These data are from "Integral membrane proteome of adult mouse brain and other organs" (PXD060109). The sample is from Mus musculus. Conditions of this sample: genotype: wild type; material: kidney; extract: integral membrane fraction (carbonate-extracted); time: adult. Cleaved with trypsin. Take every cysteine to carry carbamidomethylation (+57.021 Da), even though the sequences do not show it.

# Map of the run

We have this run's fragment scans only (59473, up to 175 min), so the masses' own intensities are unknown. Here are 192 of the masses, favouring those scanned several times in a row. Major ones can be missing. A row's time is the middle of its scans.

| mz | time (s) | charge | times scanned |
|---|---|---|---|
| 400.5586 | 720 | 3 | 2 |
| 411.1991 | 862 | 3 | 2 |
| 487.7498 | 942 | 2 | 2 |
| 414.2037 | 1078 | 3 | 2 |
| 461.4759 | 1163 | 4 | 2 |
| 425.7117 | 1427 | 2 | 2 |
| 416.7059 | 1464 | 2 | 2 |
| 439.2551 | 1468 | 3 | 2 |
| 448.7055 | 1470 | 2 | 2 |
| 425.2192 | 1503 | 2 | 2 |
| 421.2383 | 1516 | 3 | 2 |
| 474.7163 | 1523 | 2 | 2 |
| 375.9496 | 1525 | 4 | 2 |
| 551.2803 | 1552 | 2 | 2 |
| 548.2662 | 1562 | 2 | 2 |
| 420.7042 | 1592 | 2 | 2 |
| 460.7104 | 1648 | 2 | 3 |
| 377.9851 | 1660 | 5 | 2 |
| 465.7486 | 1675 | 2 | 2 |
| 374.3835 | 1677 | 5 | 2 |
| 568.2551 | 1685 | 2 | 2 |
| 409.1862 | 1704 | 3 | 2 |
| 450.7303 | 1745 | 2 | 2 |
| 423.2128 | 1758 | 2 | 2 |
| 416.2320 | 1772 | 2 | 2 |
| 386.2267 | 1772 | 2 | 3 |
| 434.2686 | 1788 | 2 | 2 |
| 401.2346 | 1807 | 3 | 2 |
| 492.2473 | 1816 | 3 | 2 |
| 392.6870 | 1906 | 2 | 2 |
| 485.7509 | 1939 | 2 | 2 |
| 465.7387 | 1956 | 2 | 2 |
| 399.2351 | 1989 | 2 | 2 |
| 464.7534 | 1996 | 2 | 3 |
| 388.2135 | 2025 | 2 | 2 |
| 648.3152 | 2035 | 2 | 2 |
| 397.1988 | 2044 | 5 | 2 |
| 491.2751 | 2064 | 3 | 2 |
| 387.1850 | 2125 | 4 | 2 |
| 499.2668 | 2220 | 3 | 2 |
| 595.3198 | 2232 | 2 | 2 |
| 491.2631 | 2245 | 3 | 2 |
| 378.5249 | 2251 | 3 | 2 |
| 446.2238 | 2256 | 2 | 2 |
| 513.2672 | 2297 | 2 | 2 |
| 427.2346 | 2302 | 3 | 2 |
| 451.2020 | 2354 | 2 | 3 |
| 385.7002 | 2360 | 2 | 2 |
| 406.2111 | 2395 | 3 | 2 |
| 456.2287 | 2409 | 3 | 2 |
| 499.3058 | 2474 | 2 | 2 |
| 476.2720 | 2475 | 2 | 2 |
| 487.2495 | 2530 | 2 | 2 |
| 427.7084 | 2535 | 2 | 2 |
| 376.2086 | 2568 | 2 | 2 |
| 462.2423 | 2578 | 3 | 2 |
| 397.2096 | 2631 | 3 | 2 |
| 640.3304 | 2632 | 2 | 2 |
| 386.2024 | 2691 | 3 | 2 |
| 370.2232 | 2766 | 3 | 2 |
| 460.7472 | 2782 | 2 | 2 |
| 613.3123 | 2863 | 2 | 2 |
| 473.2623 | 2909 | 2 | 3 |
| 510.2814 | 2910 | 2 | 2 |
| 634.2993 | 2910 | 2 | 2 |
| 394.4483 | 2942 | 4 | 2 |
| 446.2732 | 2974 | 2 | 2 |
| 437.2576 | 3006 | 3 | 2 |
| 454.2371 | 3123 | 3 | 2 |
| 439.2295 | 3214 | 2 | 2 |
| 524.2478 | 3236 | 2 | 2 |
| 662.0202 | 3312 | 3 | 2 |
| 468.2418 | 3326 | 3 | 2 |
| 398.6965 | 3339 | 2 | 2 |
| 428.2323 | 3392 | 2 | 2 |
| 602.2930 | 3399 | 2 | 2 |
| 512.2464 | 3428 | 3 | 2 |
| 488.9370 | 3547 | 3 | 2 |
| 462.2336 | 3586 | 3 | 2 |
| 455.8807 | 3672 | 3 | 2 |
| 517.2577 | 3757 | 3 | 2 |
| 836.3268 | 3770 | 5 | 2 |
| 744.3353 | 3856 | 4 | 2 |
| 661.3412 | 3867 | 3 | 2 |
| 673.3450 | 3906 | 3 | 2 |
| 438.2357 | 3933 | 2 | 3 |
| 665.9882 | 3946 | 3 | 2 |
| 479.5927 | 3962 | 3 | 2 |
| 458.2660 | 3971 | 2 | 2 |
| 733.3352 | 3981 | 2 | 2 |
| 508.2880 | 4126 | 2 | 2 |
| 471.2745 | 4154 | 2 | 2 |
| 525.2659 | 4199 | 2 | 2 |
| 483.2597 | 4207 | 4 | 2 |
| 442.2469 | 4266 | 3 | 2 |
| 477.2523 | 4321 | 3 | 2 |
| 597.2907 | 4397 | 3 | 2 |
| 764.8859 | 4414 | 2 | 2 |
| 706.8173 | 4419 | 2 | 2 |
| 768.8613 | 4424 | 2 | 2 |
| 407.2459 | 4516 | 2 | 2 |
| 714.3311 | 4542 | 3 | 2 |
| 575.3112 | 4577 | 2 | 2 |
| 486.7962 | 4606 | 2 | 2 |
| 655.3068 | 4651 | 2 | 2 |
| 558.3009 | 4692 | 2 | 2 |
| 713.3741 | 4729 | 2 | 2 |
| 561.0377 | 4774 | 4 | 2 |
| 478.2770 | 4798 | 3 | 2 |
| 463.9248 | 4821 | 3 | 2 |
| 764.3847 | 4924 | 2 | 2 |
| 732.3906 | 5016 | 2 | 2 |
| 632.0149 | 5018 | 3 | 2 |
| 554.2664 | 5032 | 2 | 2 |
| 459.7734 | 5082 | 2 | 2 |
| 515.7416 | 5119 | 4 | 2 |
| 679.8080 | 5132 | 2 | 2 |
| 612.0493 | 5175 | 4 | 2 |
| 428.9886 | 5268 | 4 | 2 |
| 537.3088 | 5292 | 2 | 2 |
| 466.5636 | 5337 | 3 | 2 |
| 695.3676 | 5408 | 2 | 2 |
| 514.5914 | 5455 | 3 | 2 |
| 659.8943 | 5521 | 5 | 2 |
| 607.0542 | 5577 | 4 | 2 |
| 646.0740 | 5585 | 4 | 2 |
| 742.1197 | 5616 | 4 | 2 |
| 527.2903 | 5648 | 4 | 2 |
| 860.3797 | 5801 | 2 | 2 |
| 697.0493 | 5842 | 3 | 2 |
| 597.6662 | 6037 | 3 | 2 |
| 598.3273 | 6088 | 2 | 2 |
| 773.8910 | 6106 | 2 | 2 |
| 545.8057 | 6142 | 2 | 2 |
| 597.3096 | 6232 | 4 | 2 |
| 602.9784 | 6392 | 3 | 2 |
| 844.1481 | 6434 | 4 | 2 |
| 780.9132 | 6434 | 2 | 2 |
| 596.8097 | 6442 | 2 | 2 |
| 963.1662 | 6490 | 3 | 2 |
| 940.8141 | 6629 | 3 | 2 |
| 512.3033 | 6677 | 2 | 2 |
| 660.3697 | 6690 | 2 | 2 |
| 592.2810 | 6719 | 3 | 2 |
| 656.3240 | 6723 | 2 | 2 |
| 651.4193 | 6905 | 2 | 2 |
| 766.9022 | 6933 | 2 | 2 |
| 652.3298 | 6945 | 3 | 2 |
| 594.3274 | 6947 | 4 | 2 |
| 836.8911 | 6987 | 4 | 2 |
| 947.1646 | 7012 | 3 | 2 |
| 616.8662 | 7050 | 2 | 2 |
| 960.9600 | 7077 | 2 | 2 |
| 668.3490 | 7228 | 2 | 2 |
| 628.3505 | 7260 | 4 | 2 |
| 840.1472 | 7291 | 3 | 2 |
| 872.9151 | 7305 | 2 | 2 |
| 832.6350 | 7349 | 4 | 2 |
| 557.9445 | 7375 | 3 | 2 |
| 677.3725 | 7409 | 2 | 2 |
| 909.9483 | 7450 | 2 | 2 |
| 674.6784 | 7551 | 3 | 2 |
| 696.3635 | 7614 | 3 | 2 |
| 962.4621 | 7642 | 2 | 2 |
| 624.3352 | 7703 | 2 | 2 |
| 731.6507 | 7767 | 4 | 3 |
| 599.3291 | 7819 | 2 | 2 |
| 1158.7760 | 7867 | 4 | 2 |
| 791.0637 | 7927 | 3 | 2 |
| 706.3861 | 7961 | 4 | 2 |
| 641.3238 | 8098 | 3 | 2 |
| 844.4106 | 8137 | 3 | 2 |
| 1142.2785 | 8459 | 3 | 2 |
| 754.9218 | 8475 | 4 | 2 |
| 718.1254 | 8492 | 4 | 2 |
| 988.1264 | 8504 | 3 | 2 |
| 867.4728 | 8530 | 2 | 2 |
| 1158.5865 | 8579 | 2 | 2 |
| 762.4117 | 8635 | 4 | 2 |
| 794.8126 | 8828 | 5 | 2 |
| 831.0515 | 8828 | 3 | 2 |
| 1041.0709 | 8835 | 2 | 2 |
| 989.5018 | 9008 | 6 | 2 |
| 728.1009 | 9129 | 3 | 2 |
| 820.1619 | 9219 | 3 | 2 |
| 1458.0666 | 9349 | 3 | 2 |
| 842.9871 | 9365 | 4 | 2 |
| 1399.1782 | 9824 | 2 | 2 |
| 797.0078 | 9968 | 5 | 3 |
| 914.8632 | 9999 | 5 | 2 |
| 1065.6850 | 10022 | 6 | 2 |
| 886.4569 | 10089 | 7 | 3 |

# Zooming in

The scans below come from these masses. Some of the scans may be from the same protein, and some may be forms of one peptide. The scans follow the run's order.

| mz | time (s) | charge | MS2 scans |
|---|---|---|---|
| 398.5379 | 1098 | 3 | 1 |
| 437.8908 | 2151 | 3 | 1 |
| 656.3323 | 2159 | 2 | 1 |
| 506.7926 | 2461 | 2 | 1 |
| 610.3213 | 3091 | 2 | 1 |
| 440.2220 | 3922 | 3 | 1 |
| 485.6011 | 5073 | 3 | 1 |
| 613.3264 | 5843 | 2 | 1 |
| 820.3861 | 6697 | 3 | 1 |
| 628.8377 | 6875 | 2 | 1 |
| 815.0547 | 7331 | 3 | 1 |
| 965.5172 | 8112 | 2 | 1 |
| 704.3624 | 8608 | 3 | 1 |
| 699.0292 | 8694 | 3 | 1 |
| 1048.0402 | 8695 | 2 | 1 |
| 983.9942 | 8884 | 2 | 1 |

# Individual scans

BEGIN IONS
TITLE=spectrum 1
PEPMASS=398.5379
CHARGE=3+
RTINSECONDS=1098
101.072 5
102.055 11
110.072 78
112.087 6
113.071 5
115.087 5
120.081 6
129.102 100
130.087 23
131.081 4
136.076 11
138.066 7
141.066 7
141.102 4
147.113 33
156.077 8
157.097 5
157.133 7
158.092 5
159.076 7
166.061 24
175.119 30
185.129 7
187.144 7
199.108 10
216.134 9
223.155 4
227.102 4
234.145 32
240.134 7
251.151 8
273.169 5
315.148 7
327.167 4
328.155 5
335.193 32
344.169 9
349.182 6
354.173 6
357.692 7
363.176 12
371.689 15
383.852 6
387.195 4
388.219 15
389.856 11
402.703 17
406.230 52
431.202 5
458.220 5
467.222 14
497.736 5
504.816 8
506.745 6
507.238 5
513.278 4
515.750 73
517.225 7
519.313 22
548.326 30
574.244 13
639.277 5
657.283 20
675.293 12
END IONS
Leading candidate: KEGSDGTLATSK 99%
Protein: Signal recognition particle receptor subunit alpha (Srpra, Q9DBG7)
Peak annotations: immonium E 102.06, y1-H2O 129.10, y1-NH3 130.09, y1 147.11, y2-H2O 216.13, y2 234.15, b2-H2O 240.13, y3 335.19, y4-H2O 388.22, y4 406.23, b5 517.23, y5 519.31, b6 574.24, b7-H2O 657.28, b7 675.29

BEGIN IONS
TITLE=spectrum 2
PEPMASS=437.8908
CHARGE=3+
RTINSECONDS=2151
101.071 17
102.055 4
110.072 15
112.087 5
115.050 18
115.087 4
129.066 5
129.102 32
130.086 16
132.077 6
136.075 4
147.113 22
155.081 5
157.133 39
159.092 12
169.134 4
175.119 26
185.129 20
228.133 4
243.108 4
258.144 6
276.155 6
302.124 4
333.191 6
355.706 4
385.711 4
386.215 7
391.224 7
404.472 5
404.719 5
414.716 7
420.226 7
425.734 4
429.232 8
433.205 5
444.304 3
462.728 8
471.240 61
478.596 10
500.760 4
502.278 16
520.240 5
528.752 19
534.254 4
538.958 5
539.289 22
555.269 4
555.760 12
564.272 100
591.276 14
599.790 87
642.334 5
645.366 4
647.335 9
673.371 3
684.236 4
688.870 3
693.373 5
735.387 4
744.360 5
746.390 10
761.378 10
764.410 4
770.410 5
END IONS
Leading candidate: LAADCAHELRR 99%
Protein: Dehydrogenase/reductase SDR family member 1 (Dhrs1, Q99L04)
Peak annotations: immonium E 102.06, immonium H 110.07, immonium R-NH3 112.09, a2 157.13, y1 175.12, b2 185.13, y5++ 355.71, y6++ 391.22, y3 444.30, y7-NH3++ 462.73, y7++ 471.24, y8-NH3++ 520.24, y8++ 528.75, y9-H2O++ 555.27, y9-NH3++ 555.76, y9++ 564.27, y10-NH3++ 591.28, y10++ 599.79, y5-NH3 693.37, y6-NH3 764.41

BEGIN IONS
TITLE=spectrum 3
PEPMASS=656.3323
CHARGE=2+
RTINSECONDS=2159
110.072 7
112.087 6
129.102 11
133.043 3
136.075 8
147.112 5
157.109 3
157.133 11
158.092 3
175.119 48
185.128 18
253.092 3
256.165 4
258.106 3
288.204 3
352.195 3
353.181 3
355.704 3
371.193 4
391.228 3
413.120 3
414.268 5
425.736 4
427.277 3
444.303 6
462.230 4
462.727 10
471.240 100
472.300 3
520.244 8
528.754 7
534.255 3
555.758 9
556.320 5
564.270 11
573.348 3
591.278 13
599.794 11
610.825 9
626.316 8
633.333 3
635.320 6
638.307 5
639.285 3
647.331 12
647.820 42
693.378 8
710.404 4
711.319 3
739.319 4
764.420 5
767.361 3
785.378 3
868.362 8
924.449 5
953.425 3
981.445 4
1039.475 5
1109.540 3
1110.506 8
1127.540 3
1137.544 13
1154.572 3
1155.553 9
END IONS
The same neutral mass as scan 2, in a different charge state and at about the same time. The peaks in common include that scan's y1, y3, y5++, y6++, y7++, y8++, y9++ and y10++.
Leading candidate: LAADCAHELRR 99%
Protein: Dehydrogenase/reductase SDR family member 1 (Dhrs1, Q99L04)
Peak annotations: immonium H 110.07, immonium R-NH3 112.09, immonium C(cam) 133.04, y1-H2O 157.11, a2 157.13, y1-NH3 158.09, y1 175.12, b2 185.13, b3 256.17, internal AAD 258.11, b4-H2O 353.18, y5++ 355.70, b4 371.19, y6++ 391.23, y3-NH3 427.28, y3 444.30, y7-H2O++ 462.23, y7-NH3++ 462.73, y7++ 471.24, y8-NH3++ 520.24, y8++ 528.75, y9-NH3++ 555.76, y4-NH3 556.32, y9++ 564.27, y4 573.35, y10-NH3++ 591.28, y10++ 599.79, precursor-H2O++ 647.33, precursor-NH3++ 647.82, y5-NH3 693.38, y5 710.40, a7 711.32, b7 739.32, y6-NH3 764.42, b8 868.36, y7-NH3 924.45, b9 981.45, y8-NH3 1039.48, y9-NH3 1110.51, y9 1127.54, b10 1137.54

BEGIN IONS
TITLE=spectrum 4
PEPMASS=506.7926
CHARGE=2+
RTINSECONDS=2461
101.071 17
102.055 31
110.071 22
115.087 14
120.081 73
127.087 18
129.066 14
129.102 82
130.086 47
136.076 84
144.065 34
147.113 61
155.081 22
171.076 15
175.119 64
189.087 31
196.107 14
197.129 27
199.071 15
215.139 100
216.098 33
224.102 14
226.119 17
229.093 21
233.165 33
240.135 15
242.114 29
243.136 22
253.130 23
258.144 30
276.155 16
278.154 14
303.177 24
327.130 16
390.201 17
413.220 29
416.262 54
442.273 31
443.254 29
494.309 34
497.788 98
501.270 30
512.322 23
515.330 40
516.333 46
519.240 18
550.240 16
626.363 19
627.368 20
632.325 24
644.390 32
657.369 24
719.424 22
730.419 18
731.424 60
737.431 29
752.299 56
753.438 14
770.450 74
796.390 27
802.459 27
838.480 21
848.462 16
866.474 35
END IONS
Leading candidate: ELIRKN[-17.0265]EK 70%
Protein: Enoyl-CoA delta isomerase 2 (Eci2, Q9WUR2), if the peptide is right
Peak annotations: a1 102.06, y1-H2O 129.10, y1-NH3 130.09, y1 147.11, a2 215.14, b2 243.14, y2-H2O 258.14, y2 276.16, y7++ 442.27, b4-H2O 494.31, precursor-H2O++ 497.79, y4 501.27, b4 512.32, y5 657.37, b6-H2O 719.42, b6 737.43, y6 770.45, a7 838.48, b7-H2O 848.46, b7 866.47

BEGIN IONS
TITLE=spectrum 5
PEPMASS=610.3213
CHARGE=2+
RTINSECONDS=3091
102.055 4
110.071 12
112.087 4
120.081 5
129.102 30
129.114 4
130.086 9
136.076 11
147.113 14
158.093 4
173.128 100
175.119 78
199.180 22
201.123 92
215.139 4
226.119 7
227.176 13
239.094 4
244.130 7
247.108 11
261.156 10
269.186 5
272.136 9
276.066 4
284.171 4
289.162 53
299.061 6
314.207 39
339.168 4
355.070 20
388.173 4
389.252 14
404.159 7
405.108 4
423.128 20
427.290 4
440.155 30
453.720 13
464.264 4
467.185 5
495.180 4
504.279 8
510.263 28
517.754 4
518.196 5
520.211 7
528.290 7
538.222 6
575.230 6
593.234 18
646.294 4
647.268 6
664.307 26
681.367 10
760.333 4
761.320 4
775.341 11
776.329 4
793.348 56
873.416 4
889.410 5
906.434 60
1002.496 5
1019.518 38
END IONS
Leading candidate: SLLLECDKNK 99%
Protein: Unconventional myosin-VIIb (Myo7b, Q99MZ6)
Peak annotations: immonium E 102.06, y1-H2O 129.10, y1-NH3 130.09, y1 147.11, a2 173.13, internal LL-CO 199.18, b2 201.12, internal LL 227.18, y2-NH3 244.13, y2 261.16, internal CD 276.07, b3 314.21, y6-H2O++ 388.17, y3 389.25, internal CDK 404.16, internal ECD 405.11, b4 427.29, y7++ 453.72, y4 504.28, y8++ 510.26, y5-H2O 646.29, y5 664.31, y6-H2O 775.34, y6-NH3 776.33, y6 793.35, y7-NH3 889.41, y7 906.43, y8-NH3 1002.50, y8 1019.52

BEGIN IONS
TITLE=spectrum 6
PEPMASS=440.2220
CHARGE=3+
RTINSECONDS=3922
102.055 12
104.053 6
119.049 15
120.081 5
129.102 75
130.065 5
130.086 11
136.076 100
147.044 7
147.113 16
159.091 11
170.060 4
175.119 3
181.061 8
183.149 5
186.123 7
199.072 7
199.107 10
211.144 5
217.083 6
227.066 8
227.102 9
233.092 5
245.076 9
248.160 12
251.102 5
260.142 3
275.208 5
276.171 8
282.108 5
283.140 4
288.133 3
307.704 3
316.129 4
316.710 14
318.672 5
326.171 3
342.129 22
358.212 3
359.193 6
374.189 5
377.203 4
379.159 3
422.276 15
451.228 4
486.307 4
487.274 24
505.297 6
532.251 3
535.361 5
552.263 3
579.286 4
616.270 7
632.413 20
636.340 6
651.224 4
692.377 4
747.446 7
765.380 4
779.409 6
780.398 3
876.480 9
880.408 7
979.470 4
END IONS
Leading candidate: EDTPEDPLFKK 99%
Protein: Dehydrogenase/reductase SDR family member 1 (Dhrs1, Q99L04)
Peak annotations: a1 102.06, immonium F 120.08, y1-H2O 129.10, y1-NH3 130.09, y1 147.11, a2 217.08, b2-H2O 227.07, b2 245.08, y2 275.21, y5++ 316.71, internal DPL 326.17, internal PED 342.13, internal PLF 358.21, y3 422.28, internal PLFK 486.31, y8++ 487.27, y4 535.36, internal PEDPL 552.26, y5 632.41, y6 747.45, y7 876.48
Apparently also in the isolation window: YDGKWEVDEMKETK/4 at m/z 440.21, with y2 248.16, y3 377.20, y4 505.30, y5 636.34, y6 765.38, y7 880.41, y8 979.47

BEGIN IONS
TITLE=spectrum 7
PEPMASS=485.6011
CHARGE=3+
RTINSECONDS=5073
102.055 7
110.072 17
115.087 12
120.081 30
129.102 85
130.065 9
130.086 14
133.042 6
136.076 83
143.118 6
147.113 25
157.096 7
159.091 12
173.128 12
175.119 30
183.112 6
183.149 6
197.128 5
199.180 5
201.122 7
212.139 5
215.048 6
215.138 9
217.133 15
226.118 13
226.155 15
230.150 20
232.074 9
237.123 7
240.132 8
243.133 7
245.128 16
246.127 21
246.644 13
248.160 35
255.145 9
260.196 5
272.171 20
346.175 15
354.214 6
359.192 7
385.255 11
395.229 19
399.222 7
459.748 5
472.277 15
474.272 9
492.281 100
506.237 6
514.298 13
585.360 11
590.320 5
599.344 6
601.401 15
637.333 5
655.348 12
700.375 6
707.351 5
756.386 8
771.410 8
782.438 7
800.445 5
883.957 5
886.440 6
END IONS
Leading candidate: TKELLNTYPFTK 99%
Protein: Unconventional myosin-VIIb (Myo7b, Q99MZ6)
Peak annotations: immonium E 102.06, immonium F 120.08, y1-H2O 129.10, y1-NH3 130.09, immonium Y 136.08, y1 147.11, b2-H2O 212.14, internal EL-CO 215.14, internal PF-CO 217.13, b2 230.15, internal EL 243.13, internal PF 245.13, y4++ 246.64, y2 248.16, internal PFT 346.18, b3 359.19, y3 395.23, b4 472.28, y4-H2O 474.27, y4 492.28, b5 585.36, y5-H2O 637.33, y5 655.35, y6 756.39, b7-H2O 782.44, b7 800.45

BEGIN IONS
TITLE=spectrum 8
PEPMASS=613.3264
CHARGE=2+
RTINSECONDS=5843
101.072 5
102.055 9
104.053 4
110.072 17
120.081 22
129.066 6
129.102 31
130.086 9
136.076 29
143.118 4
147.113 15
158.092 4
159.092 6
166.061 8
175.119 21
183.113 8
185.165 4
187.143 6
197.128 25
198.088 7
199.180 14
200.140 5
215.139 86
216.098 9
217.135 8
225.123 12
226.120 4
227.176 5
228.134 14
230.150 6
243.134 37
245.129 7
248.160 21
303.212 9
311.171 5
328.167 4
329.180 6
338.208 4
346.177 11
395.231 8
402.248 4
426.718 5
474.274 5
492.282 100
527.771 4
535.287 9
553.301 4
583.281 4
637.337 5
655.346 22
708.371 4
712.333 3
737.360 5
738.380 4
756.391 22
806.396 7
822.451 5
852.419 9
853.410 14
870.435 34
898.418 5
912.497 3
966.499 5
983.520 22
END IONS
Against scan 7, the neutral mass is about 229.14 Da lighter. The peaks in common include scan 7's y1, y2, y3, y4, y5 and y6. Shifted by that mass: that scan's b4 to 243.13 (b2 here).
Leading candidate: ELLNTYPFTK 99%
Protein: Unconventional myosin-VIIb (Myo7b, Q99MZ6)
Peak annotations: a1 102.06, immonium F 120.08, y1-H2O 129.10, y1-NH3 130.09, immonium Y 136.08, y1 147.11, internal NT-H2O 198.09, internal LL-CO 199.18, internal LN-CO 200.14, a2 215.14, internal NT 216.10, internal PF-CO 217.14, b2-H2O 225.12, internal LL 227.18, internal LN 228.13, y2-H2O 230.15, b2 243.13, internal PF 245.13, y2 248.16, internal LNT-H2O 311.17, internal PFT-H2O 328.17, internal LNT 329.18, b3-H2O 338.21, internal PFT 346.18, y3 395.23, y7-H2O++ 426.72, y4-H2O 474.27, y4 492.28, b5-H2O 553.30, y5-H2O 637.34, y5 655.35, y6-H2O 738.38, y6 756.39, y7-H2O 852.42, y7-NH3 853.41, y7 870.44, y8-NH3 966.50, y8 983.52

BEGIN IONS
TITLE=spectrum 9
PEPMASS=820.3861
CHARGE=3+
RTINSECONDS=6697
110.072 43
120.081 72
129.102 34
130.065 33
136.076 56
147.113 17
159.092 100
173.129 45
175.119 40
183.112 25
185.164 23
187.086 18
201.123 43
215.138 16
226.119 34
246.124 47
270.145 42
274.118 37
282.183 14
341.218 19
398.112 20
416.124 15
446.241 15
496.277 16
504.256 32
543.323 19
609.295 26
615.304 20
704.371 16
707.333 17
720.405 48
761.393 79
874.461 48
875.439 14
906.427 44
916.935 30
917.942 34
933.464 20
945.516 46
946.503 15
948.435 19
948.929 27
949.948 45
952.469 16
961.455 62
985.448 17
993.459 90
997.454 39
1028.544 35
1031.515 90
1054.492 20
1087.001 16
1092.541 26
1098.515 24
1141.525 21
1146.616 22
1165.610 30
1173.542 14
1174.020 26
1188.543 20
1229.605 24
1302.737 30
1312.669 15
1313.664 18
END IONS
Leading candidate: ISSWSSGNTYFHM[+15.9949]ALGSLGQGSR 99%
Protein: Unconventional myosin-VIIb (Myo7b, Q99MZ6)
Peak annotations: immonium H 110.07, immonium F 120.08, immonium Y 136.08, immonium W 159.09, a2 173.13, y1 175.12, b2-H2O 183.11, b2 201.12, internal SW-CO 246.12, b3-H2O 270.15, internal SW 274.12, y5 504.26, y12++ 615.30, y7 704.37, y8 761.39, y9 874.46, y17++ 906.43, y18-CH4SO++ 917.94, y10 945.52, y18++ 949.95, y19-CH4SO++ 961.46, y19++ 993.46, y11-CH4SO 1028.54, y11 1092.54, y12-CH4SO 1165.61, y22++ 1173.54, y12 1229.61, y13-CH4SO 1312.67, y13-CH4SO iso1 1313.66

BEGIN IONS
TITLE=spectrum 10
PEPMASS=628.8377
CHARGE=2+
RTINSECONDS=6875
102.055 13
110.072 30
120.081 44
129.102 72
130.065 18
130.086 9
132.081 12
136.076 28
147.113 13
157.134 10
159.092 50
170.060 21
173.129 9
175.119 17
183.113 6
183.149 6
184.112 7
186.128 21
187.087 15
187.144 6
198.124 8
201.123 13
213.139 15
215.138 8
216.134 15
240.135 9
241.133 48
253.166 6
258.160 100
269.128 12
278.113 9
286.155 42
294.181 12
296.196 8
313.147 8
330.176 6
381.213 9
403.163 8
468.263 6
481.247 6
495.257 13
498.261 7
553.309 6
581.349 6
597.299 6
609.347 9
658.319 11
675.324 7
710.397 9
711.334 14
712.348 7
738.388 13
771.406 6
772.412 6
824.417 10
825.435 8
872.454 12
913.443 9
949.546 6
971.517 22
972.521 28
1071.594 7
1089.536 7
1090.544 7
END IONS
Leading candidate: WVVTLYNSKF 99%
Protein: Dehydrogenase/reductase SDR family member 1 (Dhrs1, Q99L04)
Peak annotations: immonium F 120.08, immonium Y 136.08, immonium W 159.09, a2 258.16, b2 286.16, y2 294.18, internal NSK 330.18, y3 381.21, b4-H2O 468.26, y4 495.26, b5-H2O 581.35, y5 658.32, y6 771.41, y7 872.45, y8 971.52

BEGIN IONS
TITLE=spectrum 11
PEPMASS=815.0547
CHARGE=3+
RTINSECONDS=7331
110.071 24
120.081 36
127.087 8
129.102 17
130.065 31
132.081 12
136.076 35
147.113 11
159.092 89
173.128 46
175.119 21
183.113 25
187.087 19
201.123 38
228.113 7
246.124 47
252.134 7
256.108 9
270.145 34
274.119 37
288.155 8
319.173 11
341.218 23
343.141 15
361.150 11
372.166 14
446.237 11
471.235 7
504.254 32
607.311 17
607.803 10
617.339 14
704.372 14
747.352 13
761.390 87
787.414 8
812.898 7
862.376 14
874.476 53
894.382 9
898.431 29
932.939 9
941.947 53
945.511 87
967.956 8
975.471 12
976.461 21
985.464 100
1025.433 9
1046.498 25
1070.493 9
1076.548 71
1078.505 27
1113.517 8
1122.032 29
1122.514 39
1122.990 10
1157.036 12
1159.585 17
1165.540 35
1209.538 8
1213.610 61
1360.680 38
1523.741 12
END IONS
Against scan 9, the neutral mass is about 15.99 Da lighter. Shared peaks include scan 9's b2, y1, y5, y7, y8, y9 and y10. Shifted by that mass, divided by the ion's charge: that scan's y11 to 1076.55, y12 to 1213.61, y12++ to 607.31, y17++ to 898.43, y18++ to 941.95.
Leading candidate: ISSWSSGNTYFHMALGSLGQGSR 99%
Protein: Unconventional myosin-VIIb (Myo7b, Q99MZ6)
Peak annotations: immonium H 110.07, immonium F 120.08, immonium Y 136.08, immonium W 159.09, a2 173.13, y1 175.12, b2-H2O 183.11, b2 201.12, internal SW-CO 246.12, internal SW-H2O 256.11, b3-H2O 270.15, internal SW 274.12, b3 288.16, y3 319.17, internal SSW-H2O 343.14, internal SSW 361.15, y5 504.25, y12++ 607.31, y6 617.34, y7 704.37, y8 761.39, y15++ 812.90, y9 874.48, y17++ 898.43, y18-H2O++ 932.94, y18++ 941.95, y10 945.51, y19-H2O++ 976.46, y19++ 985.46, y11 1076.55, y20++ 1078.51, y22++ 1165.54, y12 1213.61, y13 1360.68, y14 1523.74

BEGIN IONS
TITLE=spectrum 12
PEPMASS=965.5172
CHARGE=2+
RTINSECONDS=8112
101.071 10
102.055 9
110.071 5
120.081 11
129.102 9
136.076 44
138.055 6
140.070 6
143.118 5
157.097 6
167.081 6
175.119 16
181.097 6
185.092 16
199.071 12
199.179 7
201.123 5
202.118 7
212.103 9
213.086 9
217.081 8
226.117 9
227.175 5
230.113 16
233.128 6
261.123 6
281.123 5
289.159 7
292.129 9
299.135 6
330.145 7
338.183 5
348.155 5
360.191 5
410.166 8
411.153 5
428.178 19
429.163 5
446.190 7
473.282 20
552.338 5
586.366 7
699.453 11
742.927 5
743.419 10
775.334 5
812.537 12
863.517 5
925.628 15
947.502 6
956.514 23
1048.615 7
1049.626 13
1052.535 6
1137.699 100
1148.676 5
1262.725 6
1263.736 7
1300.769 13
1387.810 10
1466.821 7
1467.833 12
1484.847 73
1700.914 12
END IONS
Leading candidate: QTSEPSYPDILLIAINR 99%
Protein: Unconventional myosin-VIIb (Myo7b, Q99MZ6)
Peak annotations: a1 101.07, immonium E 102.06, immonium Y 136.08, internal PS-CO 157.10, internal PS-H2O 167.08, y1 175.12, internal PS 185.09, internal SE-H2O 199.07, internal IL-CO 199.18, a2 202.12, b2-H2O 212.10, b2-NH3 213.09, internal SE 217.08, internal IL 227.18, b2 230.11, internal YP-CO 233.13, internal YP 261.12, y2 289.16, b3-H2O 299.14, internal PSY-H2O 330.15, internal PSY 348.16, b4-H2O 428.18, b4-NH3 429.16, b4 446.19, y4 473.28, internal PDILL 552.34, y5 586.37, y6 699.45, y13++ 742.93, b7-H2O 775.33, y7 812.54, y8 925.63, precursor-H2O++ 956.51, y10 1137.70, y11 1300.77, y12 1387.81, y13-H2O 1466.82, y13-NH3 1467.83, y13 1484.85, y15 1700.91

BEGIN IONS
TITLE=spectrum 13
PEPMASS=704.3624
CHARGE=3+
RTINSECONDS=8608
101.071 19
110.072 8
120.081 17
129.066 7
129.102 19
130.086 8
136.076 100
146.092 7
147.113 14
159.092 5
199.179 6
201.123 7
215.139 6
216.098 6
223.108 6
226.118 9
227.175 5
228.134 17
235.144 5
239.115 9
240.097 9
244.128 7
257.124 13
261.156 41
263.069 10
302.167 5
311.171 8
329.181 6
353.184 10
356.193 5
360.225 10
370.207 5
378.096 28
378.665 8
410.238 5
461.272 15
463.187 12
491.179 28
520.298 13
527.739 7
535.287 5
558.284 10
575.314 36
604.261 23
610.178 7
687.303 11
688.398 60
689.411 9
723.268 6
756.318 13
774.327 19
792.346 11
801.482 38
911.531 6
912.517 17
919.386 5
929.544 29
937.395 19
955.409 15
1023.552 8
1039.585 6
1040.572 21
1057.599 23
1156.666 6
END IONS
Leading candidate: M[+15.9949]DDLLTSYVQQLLNTVNK 99%
Protein: Unconventional myosin-VIIb (Myo7b, Q99MZ6)
Peak annotations: immonium Q 101.07, y1-H2O 129.10, y1-NH3 130.09, immonium Y 136.08, y1 147.11, internal LL-CO 199.18, internal TV 201.12, internal LT 215.14, internal NT 216.10, internal LL 227.18, internal VQ 228.13, y2-NH3 244.13, internal QQ 257.12, y2 261.16, b2 263.07, internal LNT-H2O 311.17, internal LNT 329.18, internal VQQ 356.19, y3 360.23, internal QQL 370.21, b3 378.10, y4 461.27, a4 463.19, b4 491.18, y9-H2O++ 520.30, y5-NH3 558.28, y5 575.31, b5 604.26, b6-H2O 687.30, y6 688.40, b7-H2O 774.33, b7 792.35, y7 801.48, y8-H2O 911.53, y8-NH3 912.52, y8 929.54, b8-H2O 937.40, b8 955.41, y9-H2O 1039.59, y9-NH3 1040.57, y9 1057.60, y10 1156.67

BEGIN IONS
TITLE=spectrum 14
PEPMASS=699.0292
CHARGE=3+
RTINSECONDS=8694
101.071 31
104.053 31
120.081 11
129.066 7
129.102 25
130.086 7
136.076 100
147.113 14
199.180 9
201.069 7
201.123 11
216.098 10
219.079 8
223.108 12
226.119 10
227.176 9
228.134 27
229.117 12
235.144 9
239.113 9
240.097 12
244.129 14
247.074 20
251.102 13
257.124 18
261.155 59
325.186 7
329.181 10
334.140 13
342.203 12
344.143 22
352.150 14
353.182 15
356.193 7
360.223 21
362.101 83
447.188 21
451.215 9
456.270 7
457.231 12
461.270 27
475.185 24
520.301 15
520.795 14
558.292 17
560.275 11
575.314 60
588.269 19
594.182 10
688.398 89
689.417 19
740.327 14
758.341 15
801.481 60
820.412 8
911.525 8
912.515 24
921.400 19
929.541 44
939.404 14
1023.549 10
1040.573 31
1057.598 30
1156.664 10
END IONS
Against scan 13, the neutral mass is about 16.00 Da lighter. Shared peaks include that scan's y3, y4, y5, y6, y7, y8, y9 and y10. Moved by the same mass: that scan's b2 to 247.07, b3 to 362.10, b4 to 475.19, b5 to 588.27, b8 to 939.40.
Leading candidate: MDDLLTSYVQQLLNTVNK 99%
Protein: Unconventional myosin-VIIb (Myo7b, Q99MZ6)
Peak annotations: immonium Q 101.07, immonium M 104.05, y1-H2O 129.10, y1-NH3 130.09, immonium Y 136.08, y1 147.11, internal LL-CO 199.18, internal TV 201.12, internal NT 216.10, a2 219.08, internal SY-CO 223.11, internal LL 227.18, internal VQ 228.13, internal DL 229.12, y2-NH3 244.13, b2 247.07, internal SY 251.10, internal QQ 257.12, y2 261.16, internal LNT 329.18, internal TSY-H2O 334.14, internal DLL 342.20, internal DDL 344.14, internal TSY 352.15, internal VQQ 356.19, y3 360.22, b3 362.10, a4 447.19, internal TSYV 451.22, y8-H2O++ 456.27, internal DDLL 457.23, y4 461.27, b4 475.19, y9-H2O++ 520.30, y5-NH3 558.29, a5 560.28, y5 575.31, b5 588.27, y6 688.40, b7-H2O 758.34, y7 801.48, y8-H2O 911.53, y8-NH3 912.52, b8-H2O 921.40, y8 929.54, b8 939.40, y9-NH3 1040.57, y9 1057.60, y10 1156.66

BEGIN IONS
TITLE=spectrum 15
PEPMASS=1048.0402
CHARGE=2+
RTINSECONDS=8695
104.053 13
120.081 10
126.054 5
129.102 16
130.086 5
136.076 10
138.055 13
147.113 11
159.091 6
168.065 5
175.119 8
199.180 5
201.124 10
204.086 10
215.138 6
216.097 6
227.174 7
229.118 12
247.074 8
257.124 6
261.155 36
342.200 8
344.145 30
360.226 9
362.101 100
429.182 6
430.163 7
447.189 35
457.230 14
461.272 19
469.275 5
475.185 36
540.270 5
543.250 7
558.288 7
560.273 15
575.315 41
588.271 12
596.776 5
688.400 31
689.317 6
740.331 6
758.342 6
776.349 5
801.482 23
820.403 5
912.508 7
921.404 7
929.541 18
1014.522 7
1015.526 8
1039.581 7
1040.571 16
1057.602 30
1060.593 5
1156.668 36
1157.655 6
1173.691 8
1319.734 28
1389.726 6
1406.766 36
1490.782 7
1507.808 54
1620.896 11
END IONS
The same neutral mass as scan 14, at another charge and at about the same time. The peaks in common include scan 14's y3, y4, y5, y6, y7, y8, y9 and y10.
Leading candidate: MDDLLTSYVQQLLNTVNK 99%
Protein: Unconventional myosin-VIIb (Myo7b, Q99MZ6)
Peak annotations: immonium M 104.05, y1-H2O 129.10, y1-NH3 130.09, immonium Y 136.08, y1 147.11, internal LL-CO 199.18, internal TV 201.12, internal LT 215.14, internal NT 216.10, internal LL 227.17, internal DL 229.12, b2 247.07, internal QQ 257.12, y2 261.16, internal DLL 342.20, internal DDL 344.15, y3 360.23, b3 362.10, a4 447.19, internal DDLL 457.23, y4 461.27, internal VQQL 469.28, b4 475.19, y5-NH3 558.29, a5 560.27, y5 575.32, b5 588.27, y6 688.40, b6 689.32, b7-H2O 758.34, b7 776.35, y7 801.48, y8-NH3 912.51, b8-H2O 921.40, y8 929.54, y9-H2O 1039.58, y9-NH3 1040.57, y9 1057.60, y10 1156.67, y11 1319.73, y12-NH3 1389.73, y12 1406.77, y13-NH3 1490.78, y13 1507.81, y14 1620.90

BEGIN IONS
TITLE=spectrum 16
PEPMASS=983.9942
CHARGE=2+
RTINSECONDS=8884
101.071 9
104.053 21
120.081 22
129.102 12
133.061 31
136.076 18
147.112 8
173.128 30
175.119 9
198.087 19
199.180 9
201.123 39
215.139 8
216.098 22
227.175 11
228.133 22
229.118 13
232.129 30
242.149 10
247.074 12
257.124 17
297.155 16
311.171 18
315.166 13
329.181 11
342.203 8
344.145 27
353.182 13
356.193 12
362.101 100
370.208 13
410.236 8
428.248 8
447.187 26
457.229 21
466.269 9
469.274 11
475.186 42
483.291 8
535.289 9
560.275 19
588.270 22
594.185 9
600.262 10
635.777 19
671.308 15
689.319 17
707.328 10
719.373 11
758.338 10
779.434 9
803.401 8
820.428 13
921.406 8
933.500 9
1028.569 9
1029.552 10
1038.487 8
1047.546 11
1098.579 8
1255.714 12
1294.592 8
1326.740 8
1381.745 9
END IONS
Compared with scan 14, the neutral mass is about 128.09 Da lighter. Shared peaks include that scan's b2, b3, b4 and b5. Shifted by that mass: that scan's y2 to 133.06 (y1 here), y3 to 232.13 (y2 here), y10 to 1028.57 (y9 here).
Leading candidate: MDDLLTSYVQQLLNTVN 99%
Protein: Unconventional myosin-VIIb (Myo7b, Q99MZ6)
Peak annotations: immonium Q 101.07, immonium M 104.05, y1 133.06, immonium Y 136.08, y2 232.13, b2 247.07, internal LNT-H2O 311.17, y3-H2O 315.17, internal LNT 329.18, internal DLL 342.20, internal DDL 344.15, internal VQQ 356.19, b3 362.10, internal QQL 370.21, internal LNTV 428.25, internal DDLL 457.23, internal VQQL 469.27, b4 475.19, internal QQLL 483.29, a5 560.28, b5 588.27, b6-H2O 671.31, b6 689.32, b7-H2O 758.34, b8-H2O 921.41, y9 1028.57, b9 1038.49, b11 1294.59

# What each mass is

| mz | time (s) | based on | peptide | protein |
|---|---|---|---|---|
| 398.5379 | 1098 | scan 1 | KEGSDGTLATSK | Srpra |
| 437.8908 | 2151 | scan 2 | LAADCAHELRR | Dhrs1 |
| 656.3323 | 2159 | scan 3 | LAADCAHELRR | Dhrs1 |
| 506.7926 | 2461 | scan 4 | ELIRKN[-17.0265]EK (uncertain) | Eci2, if the peptide is right |
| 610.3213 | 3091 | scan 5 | SLLLECDKNK | Myo7b |
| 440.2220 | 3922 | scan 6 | EDTPEDPLFKK | Dhrs1 |
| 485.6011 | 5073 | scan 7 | TKELLNTYPFTK | Myo7b |
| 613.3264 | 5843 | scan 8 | ELLNTYPFTK | Myo7b |
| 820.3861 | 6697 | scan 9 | ISSWSSGNTYFHM[+15.9949]ALGSLGQGSR | Myo7b |
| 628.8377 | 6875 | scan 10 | WVVTLYNSKF | Dhrs1 |
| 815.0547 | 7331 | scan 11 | ISSWSSGNTYFHMALGSLGQGSR | Myo7b |
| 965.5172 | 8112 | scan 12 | QTSEPSYPDILLIAINR | Myo7b |
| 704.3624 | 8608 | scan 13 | M[+15.9949]DDLLTSYVQQLLNTVNK | Myo7b |
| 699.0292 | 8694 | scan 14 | MDDLLTSYVQQLLNTVNK | Myo7b |
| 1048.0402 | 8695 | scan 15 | MDDLLTSYVQQLLNTVNK | Myo7b |
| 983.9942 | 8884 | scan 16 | MDDLLTSYVQQLLNTVN | Myo7b |

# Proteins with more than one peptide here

- Scans 2, 3, 6 and 10: 3 peptides of Dehydrogenase/reductase SDR family member 1 (Dhrs1, Q99L04). These scans cover residues 173-183, 208-218 and 304-313 of its 313 residues.
- Scans 5, 7, 8, 9, 11, 12, 13, 14, 15 and 16: 7 peptides of Unconventional myosin-VIIb (Myo7b, Q99MZ6). These scans cover residues 1974-1983, 2013-2029, 2039-2073 and 2084-2101 of its 2113 residues.